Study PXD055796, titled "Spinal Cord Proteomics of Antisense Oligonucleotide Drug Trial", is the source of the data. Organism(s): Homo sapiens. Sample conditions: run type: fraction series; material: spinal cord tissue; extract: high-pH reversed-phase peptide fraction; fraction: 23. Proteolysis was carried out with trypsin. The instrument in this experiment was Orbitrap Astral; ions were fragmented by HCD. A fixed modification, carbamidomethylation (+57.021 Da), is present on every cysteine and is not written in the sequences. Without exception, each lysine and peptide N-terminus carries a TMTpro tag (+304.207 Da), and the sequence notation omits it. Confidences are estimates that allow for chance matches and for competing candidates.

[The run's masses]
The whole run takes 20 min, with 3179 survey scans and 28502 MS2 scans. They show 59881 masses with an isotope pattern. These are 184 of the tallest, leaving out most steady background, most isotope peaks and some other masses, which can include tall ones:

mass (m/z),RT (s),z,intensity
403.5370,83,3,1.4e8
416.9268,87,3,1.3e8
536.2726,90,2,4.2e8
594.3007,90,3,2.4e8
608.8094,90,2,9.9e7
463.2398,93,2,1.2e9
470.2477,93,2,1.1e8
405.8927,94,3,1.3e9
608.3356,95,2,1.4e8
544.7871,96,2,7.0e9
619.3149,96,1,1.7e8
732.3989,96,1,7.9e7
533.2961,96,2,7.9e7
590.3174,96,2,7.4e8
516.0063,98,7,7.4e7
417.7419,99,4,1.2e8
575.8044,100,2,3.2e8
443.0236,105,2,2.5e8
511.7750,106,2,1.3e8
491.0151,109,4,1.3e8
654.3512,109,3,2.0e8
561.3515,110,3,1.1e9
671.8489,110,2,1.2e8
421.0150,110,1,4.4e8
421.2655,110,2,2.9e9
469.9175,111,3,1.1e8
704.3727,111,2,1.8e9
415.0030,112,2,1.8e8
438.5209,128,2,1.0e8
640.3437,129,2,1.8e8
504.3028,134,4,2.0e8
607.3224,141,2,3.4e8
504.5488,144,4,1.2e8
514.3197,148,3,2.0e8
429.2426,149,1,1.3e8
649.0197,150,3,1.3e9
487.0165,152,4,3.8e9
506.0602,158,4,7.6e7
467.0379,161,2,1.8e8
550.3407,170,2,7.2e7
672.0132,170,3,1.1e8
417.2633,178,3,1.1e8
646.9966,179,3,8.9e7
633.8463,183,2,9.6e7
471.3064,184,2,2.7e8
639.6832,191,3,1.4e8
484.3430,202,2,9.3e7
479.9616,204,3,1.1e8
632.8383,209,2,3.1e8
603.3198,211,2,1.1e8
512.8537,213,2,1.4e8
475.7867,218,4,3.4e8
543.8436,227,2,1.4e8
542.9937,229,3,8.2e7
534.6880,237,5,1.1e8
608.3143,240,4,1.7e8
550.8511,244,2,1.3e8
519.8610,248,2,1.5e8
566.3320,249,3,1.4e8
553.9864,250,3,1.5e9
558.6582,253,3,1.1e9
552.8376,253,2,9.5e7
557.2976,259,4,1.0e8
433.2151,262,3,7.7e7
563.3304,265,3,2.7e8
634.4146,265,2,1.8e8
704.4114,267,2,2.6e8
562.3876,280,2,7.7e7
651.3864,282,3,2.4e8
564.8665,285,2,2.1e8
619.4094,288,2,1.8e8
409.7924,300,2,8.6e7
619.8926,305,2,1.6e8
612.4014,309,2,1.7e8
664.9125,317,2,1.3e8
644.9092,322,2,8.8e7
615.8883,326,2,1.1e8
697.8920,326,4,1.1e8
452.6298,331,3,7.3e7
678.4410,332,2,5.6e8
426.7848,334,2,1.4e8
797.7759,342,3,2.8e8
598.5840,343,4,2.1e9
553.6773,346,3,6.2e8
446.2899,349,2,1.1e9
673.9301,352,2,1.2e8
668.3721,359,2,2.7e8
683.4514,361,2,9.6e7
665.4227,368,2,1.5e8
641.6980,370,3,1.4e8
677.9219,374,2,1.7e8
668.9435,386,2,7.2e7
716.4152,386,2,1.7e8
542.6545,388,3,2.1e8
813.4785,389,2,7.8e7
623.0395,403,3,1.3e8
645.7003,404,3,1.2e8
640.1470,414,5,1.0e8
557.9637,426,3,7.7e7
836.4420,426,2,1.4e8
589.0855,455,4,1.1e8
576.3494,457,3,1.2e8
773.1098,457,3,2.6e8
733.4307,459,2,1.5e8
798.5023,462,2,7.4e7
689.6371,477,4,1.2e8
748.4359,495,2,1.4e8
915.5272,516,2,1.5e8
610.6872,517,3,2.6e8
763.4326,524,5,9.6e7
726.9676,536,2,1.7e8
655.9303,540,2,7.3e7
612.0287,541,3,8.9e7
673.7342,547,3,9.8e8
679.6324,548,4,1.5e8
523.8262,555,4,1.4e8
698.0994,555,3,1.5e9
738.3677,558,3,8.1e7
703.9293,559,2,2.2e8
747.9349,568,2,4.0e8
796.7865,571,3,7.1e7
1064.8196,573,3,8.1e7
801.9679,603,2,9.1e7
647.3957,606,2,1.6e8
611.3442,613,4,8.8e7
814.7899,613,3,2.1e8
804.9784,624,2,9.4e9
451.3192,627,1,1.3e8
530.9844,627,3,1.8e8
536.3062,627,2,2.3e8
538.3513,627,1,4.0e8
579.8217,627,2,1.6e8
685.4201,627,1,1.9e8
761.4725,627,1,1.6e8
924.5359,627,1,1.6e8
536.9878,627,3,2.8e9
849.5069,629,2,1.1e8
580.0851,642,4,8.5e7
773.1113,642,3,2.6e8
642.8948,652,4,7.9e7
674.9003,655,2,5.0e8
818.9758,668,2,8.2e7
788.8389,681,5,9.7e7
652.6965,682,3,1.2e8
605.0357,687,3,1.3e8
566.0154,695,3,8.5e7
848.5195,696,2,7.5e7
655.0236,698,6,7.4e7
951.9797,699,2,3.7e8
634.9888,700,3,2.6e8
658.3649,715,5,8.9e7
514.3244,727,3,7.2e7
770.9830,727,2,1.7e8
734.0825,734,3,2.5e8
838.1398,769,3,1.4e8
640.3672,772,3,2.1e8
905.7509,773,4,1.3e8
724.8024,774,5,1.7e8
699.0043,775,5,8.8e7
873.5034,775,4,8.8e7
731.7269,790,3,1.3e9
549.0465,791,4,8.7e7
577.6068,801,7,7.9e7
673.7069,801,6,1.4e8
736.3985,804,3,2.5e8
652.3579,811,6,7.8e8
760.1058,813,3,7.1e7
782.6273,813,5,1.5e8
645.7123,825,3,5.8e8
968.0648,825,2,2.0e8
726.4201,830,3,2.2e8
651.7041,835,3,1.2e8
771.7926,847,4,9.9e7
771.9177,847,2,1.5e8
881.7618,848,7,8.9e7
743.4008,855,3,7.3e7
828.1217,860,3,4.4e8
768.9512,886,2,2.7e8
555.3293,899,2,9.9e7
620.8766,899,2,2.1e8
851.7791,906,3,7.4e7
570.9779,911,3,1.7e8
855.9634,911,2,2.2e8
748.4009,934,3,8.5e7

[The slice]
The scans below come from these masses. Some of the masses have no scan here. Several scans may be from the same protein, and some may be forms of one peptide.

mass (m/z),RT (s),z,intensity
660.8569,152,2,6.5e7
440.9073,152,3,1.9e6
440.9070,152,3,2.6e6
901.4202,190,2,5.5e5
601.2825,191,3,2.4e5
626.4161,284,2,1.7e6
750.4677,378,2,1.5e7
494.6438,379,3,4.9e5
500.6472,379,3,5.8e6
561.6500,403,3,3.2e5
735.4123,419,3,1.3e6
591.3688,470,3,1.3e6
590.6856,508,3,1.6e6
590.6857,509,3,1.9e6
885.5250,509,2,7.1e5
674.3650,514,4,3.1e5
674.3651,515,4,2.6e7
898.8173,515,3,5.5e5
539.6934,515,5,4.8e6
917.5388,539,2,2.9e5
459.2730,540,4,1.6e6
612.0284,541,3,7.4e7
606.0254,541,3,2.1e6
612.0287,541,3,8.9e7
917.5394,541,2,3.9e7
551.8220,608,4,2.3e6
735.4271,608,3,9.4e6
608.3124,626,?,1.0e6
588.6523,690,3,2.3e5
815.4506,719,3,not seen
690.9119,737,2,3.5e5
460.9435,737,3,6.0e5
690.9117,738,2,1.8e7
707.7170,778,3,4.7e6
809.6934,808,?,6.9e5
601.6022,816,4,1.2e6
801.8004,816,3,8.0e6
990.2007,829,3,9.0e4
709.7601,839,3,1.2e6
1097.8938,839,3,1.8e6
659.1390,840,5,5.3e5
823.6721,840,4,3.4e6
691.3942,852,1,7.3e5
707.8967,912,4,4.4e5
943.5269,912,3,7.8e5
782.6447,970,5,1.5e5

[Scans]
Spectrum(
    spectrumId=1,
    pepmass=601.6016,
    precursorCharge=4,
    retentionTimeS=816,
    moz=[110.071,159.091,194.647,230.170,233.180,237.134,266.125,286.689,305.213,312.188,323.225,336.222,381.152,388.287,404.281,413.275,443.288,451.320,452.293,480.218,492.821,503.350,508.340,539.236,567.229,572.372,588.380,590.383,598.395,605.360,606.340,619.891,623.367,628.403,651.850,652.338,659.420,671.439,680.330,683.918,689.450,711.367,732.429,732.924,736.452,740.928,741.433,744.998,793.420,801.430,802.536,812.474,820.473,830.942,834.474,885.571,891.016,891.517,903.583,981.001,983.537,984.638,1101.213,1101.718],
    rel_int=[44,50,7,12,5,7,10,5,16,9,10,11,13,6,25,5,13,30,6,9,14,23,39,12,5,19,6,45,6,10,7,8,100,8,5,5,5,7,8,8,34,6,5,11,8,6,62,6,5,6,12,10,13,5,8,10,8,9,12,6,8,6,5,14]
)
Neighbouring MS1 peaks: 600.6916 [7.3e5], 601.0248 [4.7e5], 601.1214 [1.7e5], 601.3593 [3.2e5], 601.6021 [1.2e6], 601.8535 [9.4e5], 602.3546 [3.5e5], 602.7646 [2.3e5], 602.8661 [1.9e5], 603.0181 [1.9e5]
Call: VVSVLTVVHQDWLN[Deamidated]GK
Reliability: 99%
Close rivals: nothing close
Peak annotations: H immonium 110.071 | W immonium 159.091 | int. VH 237.134 | int. HQ 266.125 | tag ion 305.213 | y3^2 312.188 | int. HQD 381.152 | b1 404.281 | int. VLTV 413.275 | y1 451.320 | int. VHQD 480.218 | b2 503.350 | y2 508.340 | int. HQDW 567.229 | b3-H2O 572.372 | b3 590.383 | y3-H2O 605.360 | y3-NH3 606.340 | b9^2 619.891 | y3 623.367 | b4-H2O 671.439 | b10^2 683.918 | b4 689.450 | b11-H2O^2 732.429 | b11-NH3^2 732.924 | y4 736.452 | b11^2 741.433 | y11^2 801.430 | b5 802.536 | b12^2 834.474 | b6-H2O 885.571 | b13^2 891.016 | b13^2 13C 891.517 | b6 903.583 | b7-H2O 984.638 | b8 1101.718

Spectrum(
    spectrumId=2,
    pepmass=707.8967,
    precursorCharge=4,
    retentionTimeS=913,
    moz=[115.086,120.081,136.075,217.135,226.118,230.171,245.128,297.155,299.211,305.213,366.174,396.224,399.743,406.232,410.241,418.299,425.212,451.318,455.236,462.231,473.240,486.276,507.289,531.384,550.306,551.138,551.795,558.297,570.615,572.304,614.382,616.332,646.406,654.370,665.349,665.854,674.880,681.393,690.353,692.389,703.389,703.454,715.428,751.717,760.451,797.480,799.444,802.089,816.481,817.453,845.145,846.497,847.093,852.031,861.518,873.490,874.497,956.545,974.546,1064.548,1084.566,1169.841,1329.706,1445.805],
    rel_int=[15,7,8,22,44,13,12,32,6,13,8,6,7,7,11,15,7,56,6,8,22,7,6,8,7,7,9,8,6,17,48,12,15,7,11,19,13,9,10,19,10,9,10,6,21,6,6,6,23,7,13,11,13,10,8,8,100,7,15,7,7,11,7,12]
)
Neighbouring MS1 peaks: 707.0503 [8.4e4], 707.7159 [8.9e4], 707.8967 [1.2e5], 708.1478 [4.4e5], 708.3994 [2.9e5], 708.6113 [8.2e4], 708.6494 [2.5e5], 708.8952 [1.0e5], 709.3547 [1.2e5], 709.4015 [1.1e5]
Call: ILDGGNPFLDVPQALSATTYK
Reliability: 99%
Close rivals: nothing close
Peak annotations: F immonium 120.081 | Y immonium 136.075 | int. PF-CO 217.135 | int. PQ 226.118 | int. PF 245.128 | int. PQA 297.155 | tag ion 305.213 | int. VPQA 396.224 | y4-H2O^2 399.743 | int. PQAL 410.241 | b1 418.299 | y1 451.318 | int. PFLD 473.240 | b2 531.384 | int. PFLDV 572.304 | y2 614.382 | b3 646.406 | y10^2 692.389 | prec-H2O^4 703.389 | y3 715.428 | b5 760.451 | y12^2 799.444 | y4 816.481 | a6 846.497 | b6 874.497 | y6-H2O 956.545 | y6 974.546 | b10-NH3 1329.706 | b11 1445.805

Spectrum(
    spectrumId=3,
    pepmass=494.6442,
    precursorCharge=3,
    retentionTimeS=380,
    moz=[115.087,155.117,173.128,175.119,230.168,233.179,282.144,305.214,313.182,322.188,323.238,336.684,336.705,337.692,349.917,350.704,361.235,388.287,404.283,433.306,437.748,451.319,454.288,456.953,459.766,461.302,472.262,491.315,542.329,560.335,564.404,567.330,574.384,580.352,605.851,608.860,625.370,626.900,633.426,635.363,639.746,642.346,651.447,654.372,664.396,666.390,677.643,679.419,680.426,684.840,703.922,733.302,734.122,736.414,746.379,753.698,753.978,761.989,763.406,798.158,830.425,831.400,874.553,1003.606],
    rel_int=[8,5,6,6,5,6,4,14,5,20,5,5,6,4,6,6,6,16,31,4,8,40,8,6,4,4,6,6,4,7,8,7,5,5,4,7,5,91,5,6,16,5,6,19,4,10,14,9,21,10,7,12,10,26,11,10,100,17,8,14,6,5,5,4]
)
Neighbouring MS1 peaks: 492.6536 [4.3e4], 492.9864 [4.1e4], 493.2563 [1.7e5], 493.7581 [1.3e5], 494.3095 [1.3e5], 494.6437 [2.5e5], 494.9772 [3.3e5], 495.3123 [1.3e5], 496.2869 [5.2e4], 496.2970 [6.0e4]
Call: VSSTGLS[Dehydrated]LK
Reliability: 60%
Close rivals: VSS[Dehydrated]TGLSLK, 20%
Peak annotations (first sequence): tag ion 305.214 | b1 404.283 | y1-H2O 433.306 | y1 451.319 | b2 491.315 | b3-H2O 560.335 | y2 564.404 | y3 633.426 | b5 736.414

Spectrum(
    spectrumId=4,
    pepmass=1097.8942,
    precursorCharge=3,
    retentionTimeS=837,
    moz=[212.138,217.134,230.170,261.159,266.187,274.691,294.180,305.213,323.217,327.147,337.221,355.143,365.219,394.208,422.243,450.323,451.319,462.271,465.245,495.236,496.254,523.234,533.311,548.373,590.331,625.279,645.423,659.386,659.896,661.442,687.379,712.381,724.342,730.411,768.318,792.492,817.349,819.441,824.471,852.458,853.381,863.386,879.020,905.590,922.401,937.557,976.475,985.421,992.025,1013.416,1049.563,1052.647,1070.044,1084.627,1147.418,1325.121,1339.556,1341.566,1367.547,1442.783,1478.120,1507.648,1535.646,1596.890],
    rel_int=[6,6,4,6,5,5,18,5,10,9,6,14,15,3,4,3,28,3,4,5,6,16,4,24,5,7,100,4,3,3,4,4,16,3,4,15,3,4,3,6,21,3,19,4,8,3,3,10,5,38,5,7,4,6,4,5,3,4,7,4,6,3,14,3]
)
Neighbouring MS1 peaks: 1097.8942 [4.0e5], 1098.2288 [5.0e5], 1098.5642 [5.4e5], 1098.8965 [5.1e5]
Call: CCVECPPCPAPPVAGPSVFLFPPK
Reliability: 99%
Close rivals: nothing close
Peak annotations: int. FL 261.159 | y2^2 274.691 | int. PPV 294.180 | tag ion 305.213 | y3^2 323.217 | int. CPP 355.143 | int. APPV 365.219 | int. PPVAG 422.243 | y1 451.319 | int. PAPPV 462.271 | b1 465.245 | int. PPCPA 523.234 | int. PAPPVA 533.311 | y2 548.373 | b2 625.279 | y3 645.423 | y9-NH3^2 659.896 | b3 724.342 | y4 792.492 | b4 853.381 | y14^2 879.020 | y5 905.590 | a5 985.421 | b5 1013.416 | y6 1052.647 | a8 1339.556 | b8 1367.547 | a10 1507.648 | b10 1535.646

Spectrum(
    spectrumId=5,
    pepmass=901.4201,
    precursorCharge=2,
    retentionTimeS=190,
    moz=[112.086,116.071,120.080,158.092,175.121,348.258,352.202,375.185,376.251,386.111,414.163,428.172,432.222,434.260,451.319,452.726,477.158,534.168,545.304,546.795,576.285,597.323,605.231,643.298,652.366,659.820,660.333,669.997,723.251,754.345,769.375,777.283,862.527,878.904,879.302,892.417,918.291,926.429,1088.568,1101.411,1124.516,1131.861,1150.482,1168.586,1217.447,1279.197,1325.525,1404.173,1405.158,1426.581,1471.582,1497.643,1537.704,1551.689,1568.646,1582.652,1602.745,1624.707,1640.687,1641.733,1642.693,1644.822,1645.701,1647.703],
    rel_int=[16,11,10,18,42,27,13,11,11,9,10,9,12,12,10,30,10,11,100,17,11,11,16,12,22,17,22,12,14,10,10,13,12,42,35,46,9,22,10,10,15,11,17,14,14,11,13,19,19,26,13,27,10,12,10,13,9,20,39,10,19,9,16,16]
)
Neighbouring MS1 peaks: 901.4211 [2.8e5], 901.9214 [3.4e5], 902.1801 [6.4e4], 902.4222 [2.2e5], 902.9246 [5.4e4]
Call: AFENCSEDLQER
Reliability: 99%
Close rivals: nothing close
Peak annotations: R-NH3 immonium 112.086 | F immonium 120.080 | y1-NH3 158.092 | y1 175.121 | a1 348.258 | b1 376.251 | y3 432.222 | y4 545.304 | y5-NH3 643.298 | b3 652.366 | y5 660.333 | prec-H2O^2 892.417 | b5 926.429 | b7-H2O 1124.516 | y9 1150.482 | y11 1426.581

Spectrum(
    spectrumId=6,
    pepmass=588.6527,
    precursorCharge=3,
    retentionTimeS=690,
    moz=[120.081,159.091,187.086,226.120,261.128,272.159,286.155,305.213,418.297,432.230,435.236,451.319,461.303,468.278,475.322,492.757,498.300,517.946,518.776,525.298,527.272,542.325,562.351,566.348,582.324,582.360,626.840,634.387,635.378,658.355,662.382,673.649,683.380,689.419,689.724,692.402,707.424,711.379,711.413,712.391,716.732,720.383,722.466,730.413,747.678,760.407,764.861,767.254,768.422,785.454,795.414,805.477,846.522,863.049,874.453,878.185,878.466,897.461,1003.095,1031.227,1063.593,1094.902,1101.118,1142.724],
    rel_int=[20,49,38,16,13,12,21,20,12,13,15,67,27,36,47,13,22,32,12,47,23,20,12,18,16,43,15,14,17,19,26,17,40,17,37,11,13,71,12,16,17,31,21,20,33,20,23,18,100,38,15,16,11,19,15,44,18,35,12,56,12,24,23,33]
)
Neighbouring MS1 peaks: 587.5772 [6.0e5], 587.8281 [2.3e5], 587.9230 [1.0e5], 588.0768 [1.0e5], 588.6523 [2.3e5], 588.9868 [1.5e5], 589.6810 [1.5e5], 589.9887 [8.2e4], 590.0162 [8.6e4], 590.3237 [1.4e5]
Call: YGWWVGEMK
Reliability: 99%
Close rivals: nothing close
Peak annotations: W immonium 159.091 | tag ion 305.213 | y1 451.319 | b1 468.278 | y6-NH3^2 518.776 | b2 525.298 | y2 582.360 | a3 683.380 | b3 711.379 | y4 768.422 | b4 897.461

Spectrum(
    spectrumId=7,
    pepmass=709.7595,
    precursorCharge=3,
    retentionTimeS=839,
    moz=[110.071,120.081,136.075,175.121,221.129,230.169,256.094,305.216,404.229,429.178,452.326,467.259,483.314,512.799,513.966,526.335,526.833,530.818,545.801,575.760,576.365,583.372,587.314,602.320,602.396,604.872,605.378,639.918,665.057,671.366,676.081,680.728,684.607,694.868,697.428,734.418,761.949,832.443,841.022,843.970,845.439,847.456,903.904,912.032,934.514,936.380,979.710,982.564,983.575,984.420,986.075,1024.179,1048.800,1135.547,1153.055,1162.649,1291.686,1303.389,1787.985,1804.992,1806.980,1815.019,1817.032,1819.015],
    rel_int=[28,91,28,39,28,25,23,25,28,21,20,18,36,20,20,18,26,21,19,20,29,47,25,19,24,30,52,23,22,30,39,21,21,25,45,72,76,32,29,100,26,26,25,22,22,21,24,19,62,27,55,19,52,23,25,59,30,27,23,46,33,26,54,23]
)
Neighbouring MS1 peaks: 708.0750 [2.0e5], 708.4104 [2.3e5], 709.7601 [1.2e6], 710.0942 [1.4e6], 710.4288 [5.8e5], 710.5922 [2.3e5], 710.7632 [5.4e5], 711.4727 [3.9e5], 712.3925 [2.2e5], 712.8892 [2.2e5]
Call: KVESLLDELAFVR
Reliability: 99%
Close rivals: nothing close
Peak annotations: F immonium 120.081 | y1 175.121 | tag ion 305.216 | y3-NH3 404.229 | b3^2 483.314 | b4^2 526.833 | b5^2 583.372 | y5 605.378 | b6^2 639.918 | b7^2 697.428 | y6 734.418 | b8^2 761.949 | y10 1162.649 | y11 1291.686

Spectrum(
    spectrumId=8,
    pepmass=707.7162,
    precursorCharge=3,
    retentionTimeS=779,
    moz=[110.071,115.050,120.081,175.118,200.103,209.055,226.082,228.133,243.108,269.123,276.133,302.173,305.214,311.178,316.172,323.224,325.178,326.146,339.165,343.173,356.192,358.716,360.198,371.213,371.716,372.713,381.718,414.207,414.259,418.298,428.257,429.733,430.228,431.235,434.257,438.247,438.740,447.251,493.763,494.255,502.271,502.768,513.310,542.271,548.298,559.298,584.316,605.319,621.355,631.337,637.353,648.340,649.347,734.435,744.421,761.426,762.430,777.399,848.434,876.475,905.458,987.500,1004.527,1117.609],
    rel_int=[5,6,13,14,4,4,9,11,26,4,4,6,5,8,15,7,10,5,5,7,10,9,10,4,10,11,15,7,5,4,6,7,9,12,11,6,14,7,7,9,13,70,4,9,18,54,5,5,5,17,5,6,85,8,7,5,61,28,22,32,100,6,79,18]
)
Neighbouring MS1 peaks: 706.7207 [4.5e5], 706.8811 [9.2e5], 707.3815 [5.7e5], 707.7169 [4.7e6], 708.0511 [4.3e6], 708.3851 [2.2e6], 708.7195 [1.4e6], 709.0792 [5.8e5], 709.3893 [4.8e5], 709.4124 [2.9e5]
Call: ENTLNQLVGAAFGAAGQR
Reliability: 99%
Close rivals: nothing close
Peak annotations: F immonium 120.081 | y1 175.118 | int. GAA 200.103 | int. LN 228.133 | int. NQ 243.108 | int. AFG 276.133 | tag ion 305.214 | y3-NH3 343.173 | int. LNQ 356.192 | y3 360.198 | y4-NH3 414.207 | y4 431.235 | b1 434.257 | y11-NH3^2 494.255 | y5 502.271 | y11^2 502.768 | y6-NH3 542.271 | b2 548.298 | y6 559.298 | a3 621.355 | b3-H2O 631.337 | b3 649.347 | a4 734.435 | b4-H2O 744.421 | b4 762.430 | y8 777.399 | y9 848.434 | b5 876.475 | y10 905.458 | b6-NH3 987.500 | b6 1004.527 | b7 1117.609

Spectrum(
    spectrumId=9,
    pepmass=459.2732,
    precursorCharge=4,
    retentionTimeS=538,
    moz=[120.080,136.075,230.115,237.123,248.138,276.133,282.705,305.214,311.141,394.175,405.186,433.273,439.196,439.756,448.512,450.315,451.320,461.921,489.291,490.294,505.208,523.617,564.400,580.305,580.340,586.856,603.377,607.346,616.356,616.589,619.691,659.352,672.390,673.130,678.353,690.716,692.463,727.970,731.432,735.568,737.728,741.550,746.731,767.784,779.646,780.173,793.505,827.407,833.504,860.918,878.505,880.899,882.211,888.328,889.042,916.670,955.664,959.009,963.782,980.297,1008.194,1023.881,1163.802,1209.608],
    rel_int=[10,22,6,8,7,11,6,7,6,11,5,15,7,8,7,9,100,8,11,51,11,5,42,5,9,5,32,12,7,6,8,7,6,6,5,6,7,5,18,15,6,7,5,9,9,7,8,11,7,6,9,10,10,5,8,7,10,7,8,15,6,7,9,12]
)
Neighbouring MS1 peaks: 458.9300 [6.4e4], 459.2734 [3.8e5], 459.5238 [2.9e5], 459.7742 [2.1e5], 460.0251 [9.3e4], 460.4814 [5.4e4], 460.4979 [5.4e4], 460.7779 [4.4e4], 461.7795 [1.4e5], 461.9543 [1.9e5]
Call: QGIQFYTQLK
Reliability: 99%
Close rivals: nothing close
Peak annotations: F immonium 120.080 | Y immonium 136.075 | int. TQ 230.115 | int. QF-CO 248.138 | int. QF 276.133 | y2^2 282.705 | tag ion 305.214 | int. FY 311.141 | b1 433.273 | int. QFY 439.196 | y1 451.320 | b2 490.294 | y2 564.400 | b3 603.377 | y7-H2O^2 607.346 | y7^2 616.356 | y3 692.463 | b4 731.432 | y4 793.505 | b5 878.505

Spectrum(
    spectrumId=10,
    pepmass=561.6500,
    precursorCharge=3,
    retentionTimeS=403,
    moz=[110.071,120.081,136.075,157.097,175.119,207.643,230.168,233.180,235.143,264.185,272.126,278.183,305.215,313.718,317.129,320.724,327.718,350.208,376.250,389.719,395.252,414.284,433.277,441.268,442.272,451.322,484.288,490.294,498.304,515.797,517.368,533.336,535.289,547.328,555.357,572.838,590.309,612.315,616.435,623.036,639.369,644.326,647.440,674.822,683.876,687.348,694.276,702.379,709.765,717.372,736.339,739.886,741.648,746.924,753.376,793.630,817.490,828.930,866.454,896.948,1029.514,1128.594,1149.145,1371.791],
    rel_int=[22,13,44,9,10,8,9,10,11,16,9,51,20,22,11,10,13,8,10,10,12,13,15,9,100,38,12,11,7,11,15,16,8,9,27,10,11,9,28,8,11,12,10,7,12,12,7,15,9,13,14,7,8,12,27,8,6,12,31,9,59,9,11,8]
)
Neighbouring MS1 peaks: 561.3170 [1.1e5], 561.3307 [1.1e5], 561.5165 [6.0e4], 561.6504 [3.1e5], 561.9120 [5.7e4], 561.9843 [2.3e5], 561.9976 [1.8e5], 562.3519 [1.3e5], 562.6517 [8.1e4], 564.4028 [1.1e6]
Call: HIVYLYGVCVR
Reliability: 99%
Close rivals: nothing close
Peak annotations: H immonium 110.071 | Y immonium 136.075 | int. GV 157.097 | y1 175.119 | b2^2 278.183 | tag ion 305.215 | int. GVC 317.129 | b3^2 327.718 | a1 414.284 | b1 442.272 | b6^2 547.328 | b2 555.357 | y5 590.309 | y6-NH3 736.339 | y6 753.376 | b4 817.490 | y7 866.454 | y8 1029.514 | y9 1128.594

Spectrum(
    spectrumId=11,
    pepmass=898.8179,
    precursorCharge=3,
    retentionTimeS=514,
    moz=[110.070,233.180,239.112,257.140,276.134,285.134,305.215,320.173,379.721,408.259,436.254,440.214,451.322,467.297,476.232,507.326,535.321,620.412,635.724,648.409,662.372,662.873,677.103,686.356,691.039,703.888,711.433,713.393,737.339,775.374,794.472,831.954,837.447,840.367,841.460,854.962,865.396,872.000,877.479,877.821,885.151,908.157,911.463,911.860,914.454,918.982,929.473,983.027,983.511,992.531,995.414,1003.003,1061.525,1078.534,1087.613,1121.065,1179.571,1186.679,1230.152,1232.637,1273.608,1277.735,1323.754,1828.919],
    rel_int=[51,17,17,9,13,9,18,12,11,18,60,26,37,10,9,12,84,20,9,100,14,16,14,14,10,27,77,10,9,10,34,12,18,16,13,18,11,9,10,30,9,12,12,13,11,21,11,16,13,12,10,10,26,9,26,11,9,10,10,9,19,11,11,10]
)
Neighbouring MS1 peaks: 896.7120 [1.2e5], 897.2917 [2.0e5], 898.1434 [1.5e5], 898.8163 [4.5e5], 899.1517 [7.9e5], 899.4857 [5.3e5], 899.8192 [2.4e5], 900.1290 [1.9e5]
Call: MVIPGGIDVHTHFQM[Oxidation]PYK
Reliability: 99%
Close rivals: nothing close
Peak annotations: H immonium 110.070 | int. HT 239.112 | int. HF-CO 257.140 | int. FQ 276.134 | int. HF 285.134 | tag ion 305.215 | a1 408.259 | b1 436.254 | int. PGGID 440.214 | y1 451.322 | a2 507.326 | b2 535.321 | a3 620.412 | b3 648.409 | b10^2 662.372 | b10^2 13C 662.873 | y8^2 686.356 | b11-H2O^2 703.888 | y3 711.433 | y4-CH4SO 794.472 | b13^2 854.962 | prec-CH4SO^3 877.479 | prec-CH4SO^3 13C 877.821 | b14^2 918.982 | b15-H2O^2 983.511 | b8 1087.613 | b9 1186.679 | b10 1323.754

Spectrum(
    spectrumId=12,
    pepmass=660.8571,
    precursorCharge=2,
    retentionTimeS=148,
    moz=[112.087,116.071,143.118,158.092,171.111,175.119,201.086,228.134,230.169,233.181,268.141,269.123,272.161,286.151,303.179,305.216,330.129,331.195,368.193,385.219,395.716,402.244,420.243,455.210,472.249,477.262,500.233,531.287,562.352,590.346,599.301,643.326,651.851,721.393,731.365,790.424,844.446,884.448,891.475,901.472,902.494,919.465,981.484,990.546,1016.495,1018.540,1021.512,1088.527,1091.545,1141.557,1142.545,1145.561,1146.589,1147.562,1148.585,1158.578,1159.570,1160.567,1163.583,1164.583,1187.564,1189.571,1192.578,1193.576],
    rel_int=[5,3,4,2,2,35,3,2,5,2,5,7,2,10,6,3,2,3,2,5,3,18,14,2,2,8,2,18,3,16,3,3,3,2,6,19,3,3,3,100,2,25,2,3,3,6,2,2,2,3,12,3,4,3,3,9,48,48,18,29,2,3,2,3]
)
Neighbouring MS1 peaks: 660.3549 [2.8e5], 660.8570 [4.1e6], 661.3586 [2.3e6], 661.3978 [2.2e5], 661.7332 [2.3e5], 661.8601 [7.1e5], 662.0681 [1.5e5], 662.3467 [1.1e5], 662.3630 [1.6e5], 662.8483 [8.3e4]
Call: DGLAEEVQR
Reliability: 99%
Close rivals: nothing close
Peak annotations: R-NH3 immonium 112.087 | int. GL-CO 143.118 | y1-NH3 158.092 | int. GL 171.111 | y1 175.119 | int. AE 201.086 | int. VQ 228.134 | y2-NH3 286.151 | y2 303.179 | int. AEE 330.129 | y3-NH3 385.219 | y3 402.244 | b1 420.243 | b2 477.262 | y4 531.287 | a3 562.352 | b3 590.346 | prec-H2O^2 651.851 | y6 731.365 | b5 790.424 | y7 844.446 | y8-NH3 884.448 | a6 891.475 | y8 901.472 | b6 919.465 | a7 990.546 | b7 1018.540 | b8 1146.589

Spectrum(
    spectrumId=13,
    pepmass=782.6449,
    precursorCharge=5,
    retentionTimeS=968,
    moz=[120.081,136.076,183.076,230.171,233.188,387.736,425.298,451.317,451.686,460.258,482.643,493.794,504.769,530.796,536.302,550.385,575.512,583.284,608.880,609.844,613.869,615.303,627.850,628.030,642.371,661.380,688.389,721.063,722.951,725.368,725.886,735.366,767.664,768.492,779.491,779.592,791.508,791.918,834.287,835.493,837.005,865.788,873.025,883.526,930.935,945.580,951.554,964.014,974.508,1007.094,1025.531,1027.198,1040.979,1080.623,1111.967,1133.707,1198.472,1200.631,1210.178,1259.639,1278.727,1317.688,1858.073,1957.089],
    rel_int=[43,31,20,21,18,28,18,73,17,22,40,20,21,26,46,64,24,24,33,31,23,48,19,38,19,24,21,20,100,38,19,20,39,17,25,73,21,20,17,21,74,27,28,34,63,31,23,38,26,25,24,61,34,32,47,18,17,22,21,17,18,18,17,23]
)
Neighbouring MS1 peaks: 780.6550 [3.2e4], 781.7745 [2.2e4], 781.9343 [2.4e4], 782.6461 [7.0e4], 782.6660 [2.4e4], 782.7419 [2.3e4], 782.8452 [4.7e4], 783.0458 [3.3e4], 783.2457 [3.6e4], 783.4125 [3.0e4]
Call: KIPDATPLLDASSLEYLFAQGQYDLVK at M+1
Reliability: 90%
Close rivals: nothing close
Peak annotations: F immonium 120.081 | Y immonium 136.076 | y1 451.317 | y2 550.385 | b6-H2O^2 608.880 | y8^2 627.850 | b8^2 722.951 | b9^2 779.491 | b10^2 837.005 | b14-H2O^2 1007.094 | b15^2 1080.623 | b5 1133.707 | b17-NH3^2 1210.178

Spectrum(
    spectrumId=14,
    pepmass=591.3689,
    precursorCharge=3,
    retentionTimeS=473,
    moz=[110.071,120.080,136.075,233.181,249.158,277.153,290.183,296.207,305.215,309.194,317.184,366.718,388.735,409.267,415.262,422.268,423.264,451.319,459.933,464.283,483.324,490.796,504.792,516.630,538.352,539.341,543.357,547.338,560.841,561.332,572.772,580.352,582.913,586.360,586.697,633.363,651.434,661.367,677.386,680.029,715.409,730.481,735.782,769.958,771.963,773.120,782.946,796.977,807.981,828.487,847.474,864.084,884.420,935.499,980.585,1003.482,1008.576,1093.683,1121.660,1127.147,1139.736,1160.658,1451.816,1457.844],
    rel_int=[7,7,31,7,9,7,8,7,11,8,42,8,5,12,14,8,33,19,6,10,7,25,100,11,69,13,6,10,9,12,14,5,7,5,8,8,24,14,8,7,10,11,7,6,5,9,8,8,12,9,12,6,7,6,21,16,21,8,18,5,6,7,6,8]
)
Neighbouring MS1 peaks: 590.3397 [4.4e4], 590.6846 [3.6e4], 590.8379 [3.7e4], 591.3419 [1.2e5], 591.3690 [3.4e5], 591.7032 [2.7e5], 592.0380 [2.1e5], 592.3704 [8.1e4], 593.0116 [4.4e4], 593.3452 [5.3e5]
Call: RGDVIYILSK
Reliability: 99%
Close rivals: nothing close
Peak annotations: Y immonium 136.075 | int. IY-CO 249.158 | int. IY 277.153 | tag ion 305.215 | b3^2 317.184 | b4^2 366.718 | b5^2 423.264 | y1 451.319 | b6^2 504.792 | y2 538.352 | b7^2 561.332 | b3 633.363 | y3 651.434 | b4-NH3 715.409 | b5-NH3 828.487 | a6 980.585 | b6 1008.576 | b7 1121.660 | y7 1139.736

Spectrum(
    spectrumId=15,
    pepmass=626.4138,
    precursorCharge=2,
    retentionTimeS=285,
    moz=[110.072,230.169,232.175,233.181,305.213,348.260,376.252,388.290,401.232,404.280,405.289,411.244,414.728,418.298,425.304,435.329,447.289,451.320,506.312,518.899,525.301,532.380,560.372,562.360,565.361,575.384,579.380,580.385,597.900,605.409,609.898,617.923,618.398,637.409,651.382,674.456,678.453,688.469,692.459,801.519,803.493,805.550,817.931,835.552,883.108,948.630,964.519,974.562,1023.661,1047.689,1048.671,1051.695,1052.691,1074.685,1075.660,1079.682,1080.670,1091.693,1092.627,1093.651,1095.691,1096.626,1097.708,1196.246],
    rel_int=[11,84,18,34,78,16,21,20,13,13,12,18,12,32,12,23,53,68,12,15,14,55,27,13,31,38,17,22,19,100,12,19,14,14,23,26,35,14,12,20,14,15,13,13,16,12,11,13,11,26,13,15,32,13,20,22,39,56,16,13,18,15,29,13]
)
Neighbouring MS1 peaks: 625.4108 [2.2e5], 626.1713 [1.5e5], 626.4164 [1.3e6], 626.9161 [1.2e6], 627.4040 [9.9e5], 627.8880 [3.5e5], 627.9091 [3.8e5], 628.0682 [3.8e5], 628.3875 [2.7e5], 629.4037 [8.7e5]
Call: no confident match

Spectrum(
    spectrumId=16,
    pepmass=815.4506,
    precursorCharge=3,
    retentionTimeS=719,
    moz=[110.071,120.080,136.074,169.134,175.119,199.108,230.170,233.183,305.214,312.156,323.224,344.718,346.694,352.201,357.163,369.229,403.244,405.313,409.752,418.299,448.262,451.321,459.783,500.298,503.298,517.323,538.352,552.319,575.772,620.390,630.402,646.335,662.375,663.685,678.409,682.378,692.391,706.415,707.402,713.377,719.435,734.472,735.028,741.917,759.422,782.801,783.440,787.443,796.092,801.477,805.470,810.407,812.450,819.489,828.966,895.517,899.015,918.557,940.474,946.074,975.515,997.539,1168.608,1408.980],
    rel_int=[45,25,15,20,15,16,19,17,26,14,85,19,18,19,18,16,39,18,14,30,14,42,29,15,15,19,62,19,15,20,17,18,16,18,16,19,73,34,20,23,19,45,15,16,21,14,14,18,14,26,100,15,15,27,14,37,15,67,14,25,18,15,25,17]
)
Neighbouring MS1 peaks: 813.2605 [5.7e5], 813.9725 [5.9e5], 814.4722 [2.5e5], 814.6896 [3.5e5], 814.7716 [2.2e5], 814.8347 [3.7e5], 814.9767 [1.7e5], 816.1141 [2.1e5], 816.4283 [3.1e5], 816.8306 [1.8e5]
Call: SSVNLLM[Oxidation]ANLESMPVSK
Reliability: 65%
Close rivals: SSVNLLMANLESM[Oxidation]PVSK, 25%
Peak annotations (first sequence): tag ion 305.214 | y1 451.321 | y2 538.352 | y3-NH3 620.390 | b4 692.391 | y4 734.472 | b5 805.470 | b6 918.557

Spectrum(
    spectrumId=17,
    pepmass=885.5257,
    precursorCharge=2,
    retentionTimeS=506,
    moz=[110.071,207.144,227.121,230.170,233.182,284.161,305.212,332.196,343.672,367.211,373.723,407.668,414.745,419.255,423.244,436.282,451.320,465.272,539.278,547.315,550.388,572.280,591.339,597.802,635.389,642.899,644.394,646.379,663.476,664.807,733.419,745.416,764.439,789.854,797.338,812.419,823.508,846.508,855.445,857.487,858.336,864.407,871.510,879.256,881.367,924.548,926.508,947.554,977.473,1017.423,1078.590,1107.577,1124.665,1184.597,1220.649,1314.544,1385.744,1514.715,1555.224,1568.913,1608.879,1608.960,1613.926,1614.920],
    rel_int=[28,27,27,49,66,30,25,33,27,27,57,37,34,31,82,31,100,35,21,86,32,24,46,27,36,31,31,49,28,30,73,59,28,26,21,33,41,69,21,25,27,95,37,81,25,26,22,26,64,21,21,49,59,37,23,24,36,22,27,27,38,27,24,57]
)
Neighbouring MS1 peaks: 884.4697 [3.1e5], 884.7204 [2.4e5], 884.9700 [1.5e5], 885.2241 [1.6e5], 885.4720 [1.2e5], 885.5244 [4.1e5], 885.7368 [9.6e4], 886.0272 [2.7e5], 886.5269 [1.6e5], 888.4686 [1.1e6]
Call: NQVSLTCLVK
Reliability: 99%
Close rivals: nothing close
Peak annotations: tag ion 305.212 | b1 419.255 | y1 451.320 | b2 547.315 | y2 550.388 | b3 646.379 | y3 663.476 | b4 733.419 | y4 823.508 | b5 846.508 | y5 924.548 | b6 947.554 | b7 1107.577 | y7 1124.665 | b8 1220.649

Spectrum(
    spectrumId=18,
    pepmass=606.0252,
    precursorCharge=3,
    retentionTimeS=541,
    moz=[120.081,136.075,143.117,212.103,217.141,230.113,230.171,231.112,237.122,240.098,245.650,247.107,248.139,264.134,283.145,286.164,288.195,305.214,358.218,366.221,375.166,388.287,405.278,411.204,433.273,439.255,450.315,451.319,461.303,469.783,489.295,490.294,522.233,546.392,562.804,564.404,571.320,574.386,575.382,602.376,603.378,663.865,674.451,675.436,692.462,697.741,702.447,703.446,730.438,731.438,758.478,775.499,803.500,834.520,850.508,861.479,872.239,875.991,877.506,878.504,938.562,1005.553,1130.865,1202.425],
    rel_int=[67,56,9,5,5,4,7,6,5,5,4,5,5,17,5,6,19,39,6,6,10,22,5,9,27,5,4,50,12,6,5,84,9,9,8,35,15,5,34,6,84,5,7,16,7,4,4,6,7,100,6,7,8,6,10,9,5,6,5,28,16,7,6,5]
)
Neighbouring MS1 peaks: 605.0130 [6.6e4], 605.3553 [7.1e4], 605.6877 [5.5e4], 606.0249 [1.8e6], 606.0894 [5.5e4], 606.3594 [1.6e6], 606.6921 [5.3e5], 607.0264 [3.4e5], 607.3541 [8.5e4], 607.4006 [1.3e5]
Compared with scan 9, the neutral mass is about 18.01 Da lighter. The peaks in common include that scan's b1, b2, b3, b4, b5, y1, y2 and y3. Moved by the same mass: scan 9's y4 to 775.499.
Call: QGIQFYT[Dehydrated]QLK
Reliability: 90%
Close rivals: nothing close
Peak annotations: F immonium 120.081 | Y immonium 136.075 | int. T[Dehydrated]Q 212.103 | int. YT[Dehydrated] 247.107 | tag ion 305.214 | int. YT[Dehydrated]Q 375.166 | a1 405.278 | b1 433.273 | y1 451.319 | y5^2 469.783 | b2 490.294 | int. QFYT[Dehydrated] 522.233 | y2-H2O 546.392 | y2 564.404 | a3 575.382 | b3 603.378 | y3-H2O 674.451 | y3-NH3 675.436 | y3 692.462 | a4 703.446 | b4 731.438 | y4-NH3 758.478 | y4 775.499 | a5 850.508 | b5-NH3 861.479 | b5 878.504 | y5 938.562

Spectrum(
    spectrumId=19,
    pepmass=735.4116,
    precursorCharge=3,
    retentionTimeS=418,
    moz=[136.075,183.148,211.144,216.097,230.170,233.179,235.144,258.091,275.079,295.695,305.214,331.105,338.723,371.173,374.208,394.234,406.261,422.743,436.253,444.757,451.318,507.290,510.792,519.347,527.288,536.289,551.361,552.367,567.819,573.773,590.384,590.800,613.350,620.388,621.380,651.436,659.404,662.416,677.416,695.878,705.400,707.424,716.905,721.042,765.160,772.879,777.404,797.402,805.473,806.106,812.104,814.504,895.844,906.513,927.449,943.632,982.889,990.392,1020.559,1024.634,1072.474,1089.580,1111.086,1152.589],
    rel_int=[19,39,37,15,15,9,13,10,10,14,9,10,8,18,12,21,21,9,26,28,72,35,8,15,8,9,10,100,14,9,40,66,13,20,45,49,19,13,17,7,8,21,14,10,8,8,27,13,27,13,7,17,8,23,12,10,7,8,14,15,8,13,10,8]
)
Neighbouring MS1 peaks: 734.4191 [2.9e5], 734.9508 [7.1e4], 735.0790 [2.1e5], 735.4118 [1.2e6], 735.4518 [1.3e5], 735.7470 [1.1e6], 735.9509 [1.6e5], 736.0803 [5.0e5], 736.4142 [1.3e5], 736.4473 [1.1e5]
Call: TIASQTNCPLYVTK
Reliability: 99%
Close rivals: nothing close
Peak annotations: Y immonium 136.075 | tag ion 305.214 | int. CPL 371.173 | int. PLY 374.208 | b1 406.261 | y1 451.318 | b2 519.347 | y2 552.367 | b3 590.384 | y3 651.436 | b4-H2O 659.404 | b4 677.416 | b5 805.473 | y4 814.504 | b6 906.513 | b7 1020.559 | y6 1024.634

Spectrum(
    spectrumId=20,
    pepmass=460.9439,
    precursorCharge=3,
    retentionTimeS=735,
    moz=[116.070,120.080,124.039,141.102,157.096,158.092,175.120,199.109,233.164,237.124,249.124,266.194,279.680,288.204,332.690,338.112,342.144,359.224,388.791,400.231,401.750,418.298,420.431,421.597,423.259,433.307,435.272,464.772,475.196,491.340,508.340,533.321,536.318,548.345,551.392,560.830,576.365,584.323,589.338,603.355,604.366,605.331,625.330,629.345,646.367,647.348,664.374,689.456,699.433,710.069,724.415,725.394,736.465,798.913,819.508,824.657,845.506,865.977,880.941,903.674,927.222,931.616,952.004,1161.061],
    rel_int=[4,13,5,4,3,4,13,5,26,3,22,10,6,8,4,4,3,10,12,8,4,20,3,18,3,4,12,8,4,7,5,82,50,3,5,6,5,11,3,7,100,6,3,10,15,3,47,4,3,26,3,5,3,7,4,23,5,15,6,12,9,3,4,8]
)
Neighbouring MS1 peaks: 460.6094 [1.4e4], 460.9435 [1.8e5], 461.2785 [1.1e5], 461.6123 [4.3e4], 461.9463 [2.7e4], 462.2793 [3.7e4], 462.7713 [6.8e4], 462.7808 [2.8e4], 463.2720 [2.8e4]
Call: LDALQTFIR
Reliability: 99%
Close rivals: nothing close
Peak annotations: F immonium 120.080 | y1-NH3 158.092 | y1 175.120 | int. TF 249.124 | y2 288.204 | y5^2 332.690 | b1 418.298 | y3 435.272 | b2 533.321 | y4 536.318 | a3 576.365 | b3 604.366 | y5-H2O 646.367 | y5-NH3 647.348 | y5 664.374 | b4-H2O 699.433 | b5 845.506

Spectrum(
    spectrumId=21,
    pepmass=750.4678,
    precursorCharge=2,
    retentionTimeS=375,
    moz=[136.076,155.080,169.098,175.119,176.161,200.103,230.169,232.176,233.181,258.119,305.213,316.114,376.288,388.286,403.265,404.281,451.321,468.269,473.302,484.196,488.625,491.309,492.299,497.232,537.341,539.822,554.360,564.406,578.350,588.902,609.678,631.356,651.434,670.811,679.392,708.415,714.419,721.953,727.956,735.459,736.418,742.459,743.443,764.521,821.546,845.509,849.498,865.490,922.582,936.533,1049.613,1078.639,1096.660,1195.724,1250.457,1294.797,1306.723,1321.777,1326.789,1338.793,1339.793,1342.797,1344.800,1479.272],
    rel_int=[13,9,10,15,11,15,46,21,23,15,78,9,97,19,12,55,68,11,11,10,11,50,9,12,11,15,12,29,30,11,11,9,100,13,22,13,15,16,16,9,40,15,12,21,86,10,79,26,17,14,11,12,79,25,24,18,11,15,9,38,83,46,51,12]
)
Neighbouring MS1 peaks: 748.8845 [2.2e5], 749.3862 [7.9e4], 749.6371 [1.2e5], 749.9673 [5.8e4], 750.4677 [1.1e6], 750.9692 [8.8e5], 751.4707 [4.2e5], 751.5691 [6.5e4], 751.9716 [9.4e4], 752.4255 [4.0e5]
Call: VSSTGLSLK
Reliability: 99%
Close rivals: nothing close
Peak annotations: tag ion 305.213 | a1 376.288 | b1 404.281 | y1 451.321 | b2-H2O 473.302 | b2 491.309 | y8-H2O^2 539.822 | y2 564.406 | b3 578.350 | y3 651.434 | b4 679.392 | b5 736.418 | y4 764.521 | y5 821.546 | b6 849.498 | y6 922.582 | b7 936.533 | b8 1049.613 | y8-H2O 1078.639 | y8 1096.660

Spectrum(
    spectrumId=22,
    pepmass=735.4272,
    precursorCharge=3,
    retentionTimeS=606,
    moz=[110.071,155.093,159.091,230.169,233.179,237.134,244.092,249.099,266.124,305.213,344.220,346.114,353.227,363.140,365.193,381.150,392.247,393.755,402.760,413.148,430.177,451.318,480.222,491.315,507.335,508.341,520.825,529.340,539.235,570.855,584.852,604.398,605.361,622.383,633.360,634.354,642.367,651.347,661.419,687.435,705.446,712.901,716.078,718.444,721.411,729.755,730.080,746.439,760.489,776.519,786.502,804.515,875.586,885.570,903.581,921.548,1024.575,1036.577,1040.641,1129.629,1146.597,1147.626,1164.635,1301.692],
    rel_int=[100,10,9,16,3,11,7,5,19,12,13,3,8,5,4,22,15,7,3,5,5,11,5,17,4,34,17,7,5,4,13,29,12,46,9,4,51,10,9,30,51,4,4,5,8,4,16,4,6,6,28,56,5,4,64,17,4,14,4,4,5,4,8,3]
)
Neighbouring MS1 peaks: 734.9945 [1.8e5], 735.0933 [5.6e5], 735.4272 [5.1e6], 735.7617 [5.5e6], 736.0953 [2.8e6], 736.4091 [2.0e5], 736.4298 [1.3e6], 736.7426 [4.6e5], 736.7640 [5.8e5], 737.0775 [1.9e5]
Call: SVLTVVHQDWLNGK
Reliability: 99%
Close rivals: nothing close
Peak annotations: H immonium 110.071 | W immonium 159.091 | int. VH 237.134 | int. QD 244.092 | int. HQ 266.124 | tag ion 305.213 | int. VHQ 365.193 | int. HQD 381.150 | b1 392.247 | y1 451.318 | int. VHQD 480.222 | b2 491.315 | y2 508.341 | b7^2 520.825 | b8^2 584.852 | b3 604.398 | y3-NH3 605.361 | y3 622.383 | b9-H2O^2 633.360 | b9^2 642.367 | y8^2 651.347 | b4-H2O 687.435 | b4 705.446 | y4-NH3 718.444 | prec-NH3^3 729.755 | a5 776.519 | b5-H2O 786.502 | b5 804.515 | a6 875.586 | b6-H2O 885.570 | b6 903.581 | y5 921.548 | y6 1036.577 | b7 1040.641 | y7 1164.635 | y8 1301.692

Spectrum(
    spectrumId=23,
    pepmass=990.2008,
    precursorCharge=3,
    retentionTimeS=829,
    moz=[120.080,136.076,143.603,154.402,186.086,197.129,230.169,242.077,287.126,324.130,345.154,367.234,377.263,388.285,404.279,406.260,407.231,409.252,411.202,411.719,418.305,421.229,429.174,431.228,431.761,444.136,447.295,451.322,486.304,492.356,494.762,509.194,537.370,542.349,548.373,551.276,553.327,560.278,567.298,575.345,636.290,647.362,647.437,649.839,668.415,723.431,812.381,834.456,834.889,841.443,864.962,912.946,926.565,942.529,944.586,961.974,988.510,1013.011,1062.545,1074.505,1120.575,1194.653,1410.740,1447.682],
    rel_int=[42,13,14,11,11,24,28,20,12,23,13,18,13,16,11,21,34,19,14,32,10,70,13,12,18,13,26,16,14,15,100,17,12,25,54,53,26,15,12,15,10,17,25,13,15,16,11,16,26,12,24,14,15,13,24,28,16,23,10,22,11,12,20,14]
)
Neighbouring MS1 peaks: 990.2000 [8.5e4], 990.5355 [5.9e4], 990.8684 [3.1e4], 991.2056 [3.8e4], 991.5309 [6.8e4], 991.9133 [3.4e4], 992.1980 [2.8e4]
Call: LNDGHFMPVLGFGTYAPAEVPK
Reliability: 90%
Close rivals: nothing close
Peak annotations: F immonium 120.080 | Y immonium 136.076 | int. PV 197.129 | int. PVLG 367.234 | b1 418.305 | b5^2 421.229 | y1 451.322 | b6^2 494.762 | y2 548.373 | b7-H2O^2 551.276 | b7^2 560.278 | b3 647.362 | y3 647.437 | b9-NH3^2 649.839 | b5 841.443 | y6-H2O 926.565 | y6 944.586 | b6 988.510 | b16^2 1013.011 | b10-H2O 1410.740

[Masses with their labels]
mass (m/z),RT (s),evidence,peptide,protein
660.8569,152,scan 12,DGLAEEVQR,INA
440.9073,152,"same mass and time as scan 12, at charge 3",DGLAEEVQR,INA
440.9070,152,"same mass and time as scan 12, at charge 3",DGLAEEVQR,INA
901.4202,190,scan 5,AFENCSEDLQER,CBR3
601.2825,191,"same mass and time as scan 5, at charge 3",AFENCSEDLQER,CBR3
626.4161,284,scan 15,unknown,-
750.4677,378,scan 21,VSSTGLSLK,INA
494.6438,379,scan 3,VSSTGLS[Dehydrated]LK (site uncertain),INA
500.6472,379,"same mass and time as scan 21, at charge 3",VSSTGLSLK,INA
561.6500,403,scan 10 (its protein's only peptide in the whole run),HIVYLYGVCVR,JAK1 (rests on one peptide)
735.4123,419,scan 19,TIASQTNCPLYVTK,DPYSL3
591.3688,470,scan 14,RGDVIYILSK,SKAP2
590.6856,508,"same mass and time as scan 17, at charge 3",NQVSLTCLVK,IGHG2 (or a close relative)
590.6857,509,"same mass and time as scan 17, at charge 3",NQVSLTCLVK,IGHG2 (or a close relative)
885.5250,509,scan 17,NQVSLTCLVK,IGHG2 (or a close relative)
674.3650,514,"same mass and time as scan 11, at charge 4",MVIPGGIDVHTHFQM[Oxidation]PYK,DPYSL3
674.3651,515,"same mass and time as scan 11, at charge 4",MVIPGGIDVHTHFQM[Oxidation]PYK,DPYSL3
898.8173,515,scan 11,MVIPGGIDVHTHFQM[Oxidation]PYK,DPYSL3
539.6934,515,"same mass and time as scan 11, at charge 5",MVIPGGIDVHTHFQM[Oxidation]PYK,DPYSL3
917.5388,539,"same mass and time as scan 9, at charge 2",QGIQFYTQLK,ALDH6A1
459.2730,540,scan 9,QGIQFYTQLK,ALDH6A1
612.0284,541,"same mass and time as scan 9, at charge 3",QGIQFYTQLK,ALDH6A1
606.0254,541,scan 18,QGIQFYT[Dehydrated]QLK,ALDH6A1
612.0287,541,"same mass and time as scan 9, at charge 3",QGIQFYTQLK,ALDH6A1
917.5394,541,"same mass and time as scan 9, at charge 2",QGIQFYTQLK,ALDH6A1
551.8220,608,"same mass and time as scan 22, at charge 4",SVLTVVHQDWLNGK,IGHG2
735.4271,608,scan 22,SVLTVVHQDWLNGK,IGHG2
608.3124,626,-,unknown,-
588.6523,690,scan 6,YGWWVGEMK,SKAP2
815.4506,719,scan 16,SSVNLLM[Oxidation]ANLESMPVSK (site uncertain),CADPS
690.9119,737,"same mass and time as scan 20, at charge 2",LDALQTFIR,CADPS
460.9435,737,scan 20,LDALQTFIR,CADPS
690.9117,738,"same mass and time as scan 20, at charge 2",LDALQTFIR,CADPS
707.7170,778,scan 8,ENTLNQLVGAAFGAAGQR,ALDH6A1
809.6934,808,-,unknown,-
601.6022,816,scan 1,VVSVLTVVHQDWLN[Deamidated]GK,IGHG2
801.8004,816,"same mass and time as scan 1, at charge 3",VVSVLTVVHQDWLN[Deamidated]GK,IGHG2
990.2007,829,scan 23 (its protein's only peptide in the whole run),LNDGHFMPVLGFGTYAPAEVPK,AKR1C1 (or a close relative) (rests on one peptide)
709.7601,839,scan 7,KVESLLDELAFVR,INA
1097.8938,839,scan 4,CCVECPPCPAPPVAGPSVFLFPPK,IGHG2
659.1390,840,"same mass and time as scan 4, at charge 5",CCVECPPCPAPPVAGPSVFLFPPK,IGHG2
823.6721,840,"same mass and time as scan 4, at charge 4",CCVECPPCPAPPVAGPSVFLFPPK,IGHG2
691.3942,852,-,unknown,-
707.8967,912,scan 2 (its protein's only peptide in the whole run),ILDGGNPFLDVPQALSATTYK,PSD2 (rests on one peptide)
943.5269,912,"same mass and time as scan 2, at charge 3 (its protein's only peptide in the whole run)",ILDGGNPFLDVPQALSATTYK,PSD2 (rests on one peptide)
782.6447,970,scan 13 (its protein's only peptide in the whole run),KIPDATPLLDASSLEYLFAQGQYDLVK at M+1,JAK1 (rests on one peptide)

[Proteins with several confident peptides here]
- Scans 1, 4, 17 and 22: 4 peptides of Immunoglobulin heavy constant gamma 2 (IGHG2, P01859). These scans cover residues 102-125, 181-196 and 240-249 of its 395 residues. 1 of the peptides could also come from a close relative.
- Scans 3, 7, 12 and 21: 3 peptides of Alpha-internexin (INA, Q16352). These scans cover residues 169-177, 216-228 and 439-447 of its 499 residues.
- Scans 6 and 14: 2 peptides of Src kinase-associated phosphoprotein 2 (SKAP2, O75563). These scans cover residues 320-329 and 334-342 of its 359 residues.
- Scans 8, 9 and 18: 2 peptides of Methylmalonate-semialdehyde/malonate-semialdehyde dehydrogenase [acylating], mitochondrial (ALDH6A1, Q02252). These scans cover residues 299-316 and 501-510 of its 535 residues.
- Scans 10 and 13: 2 peptides of Tyrosine-protein kinase JAK1 (JAK1, P23458). These scans cover residues 142-168 and 649-659 of its 1154 residues.
- Scans 11 and 19: 2 peptides of Dihydropyrimidinase-related protein 3 (DPYSL3, Q14195). These scans cover residues 64-81 and 241-254 of its 570 residues.
- Scans 16 and 20: 2 peptides of Calcium-dependent secretion activator 1 (CADPS, Q9ULU8). These scans cover residues 345-361 and 1071-1079 of its 1353 residues.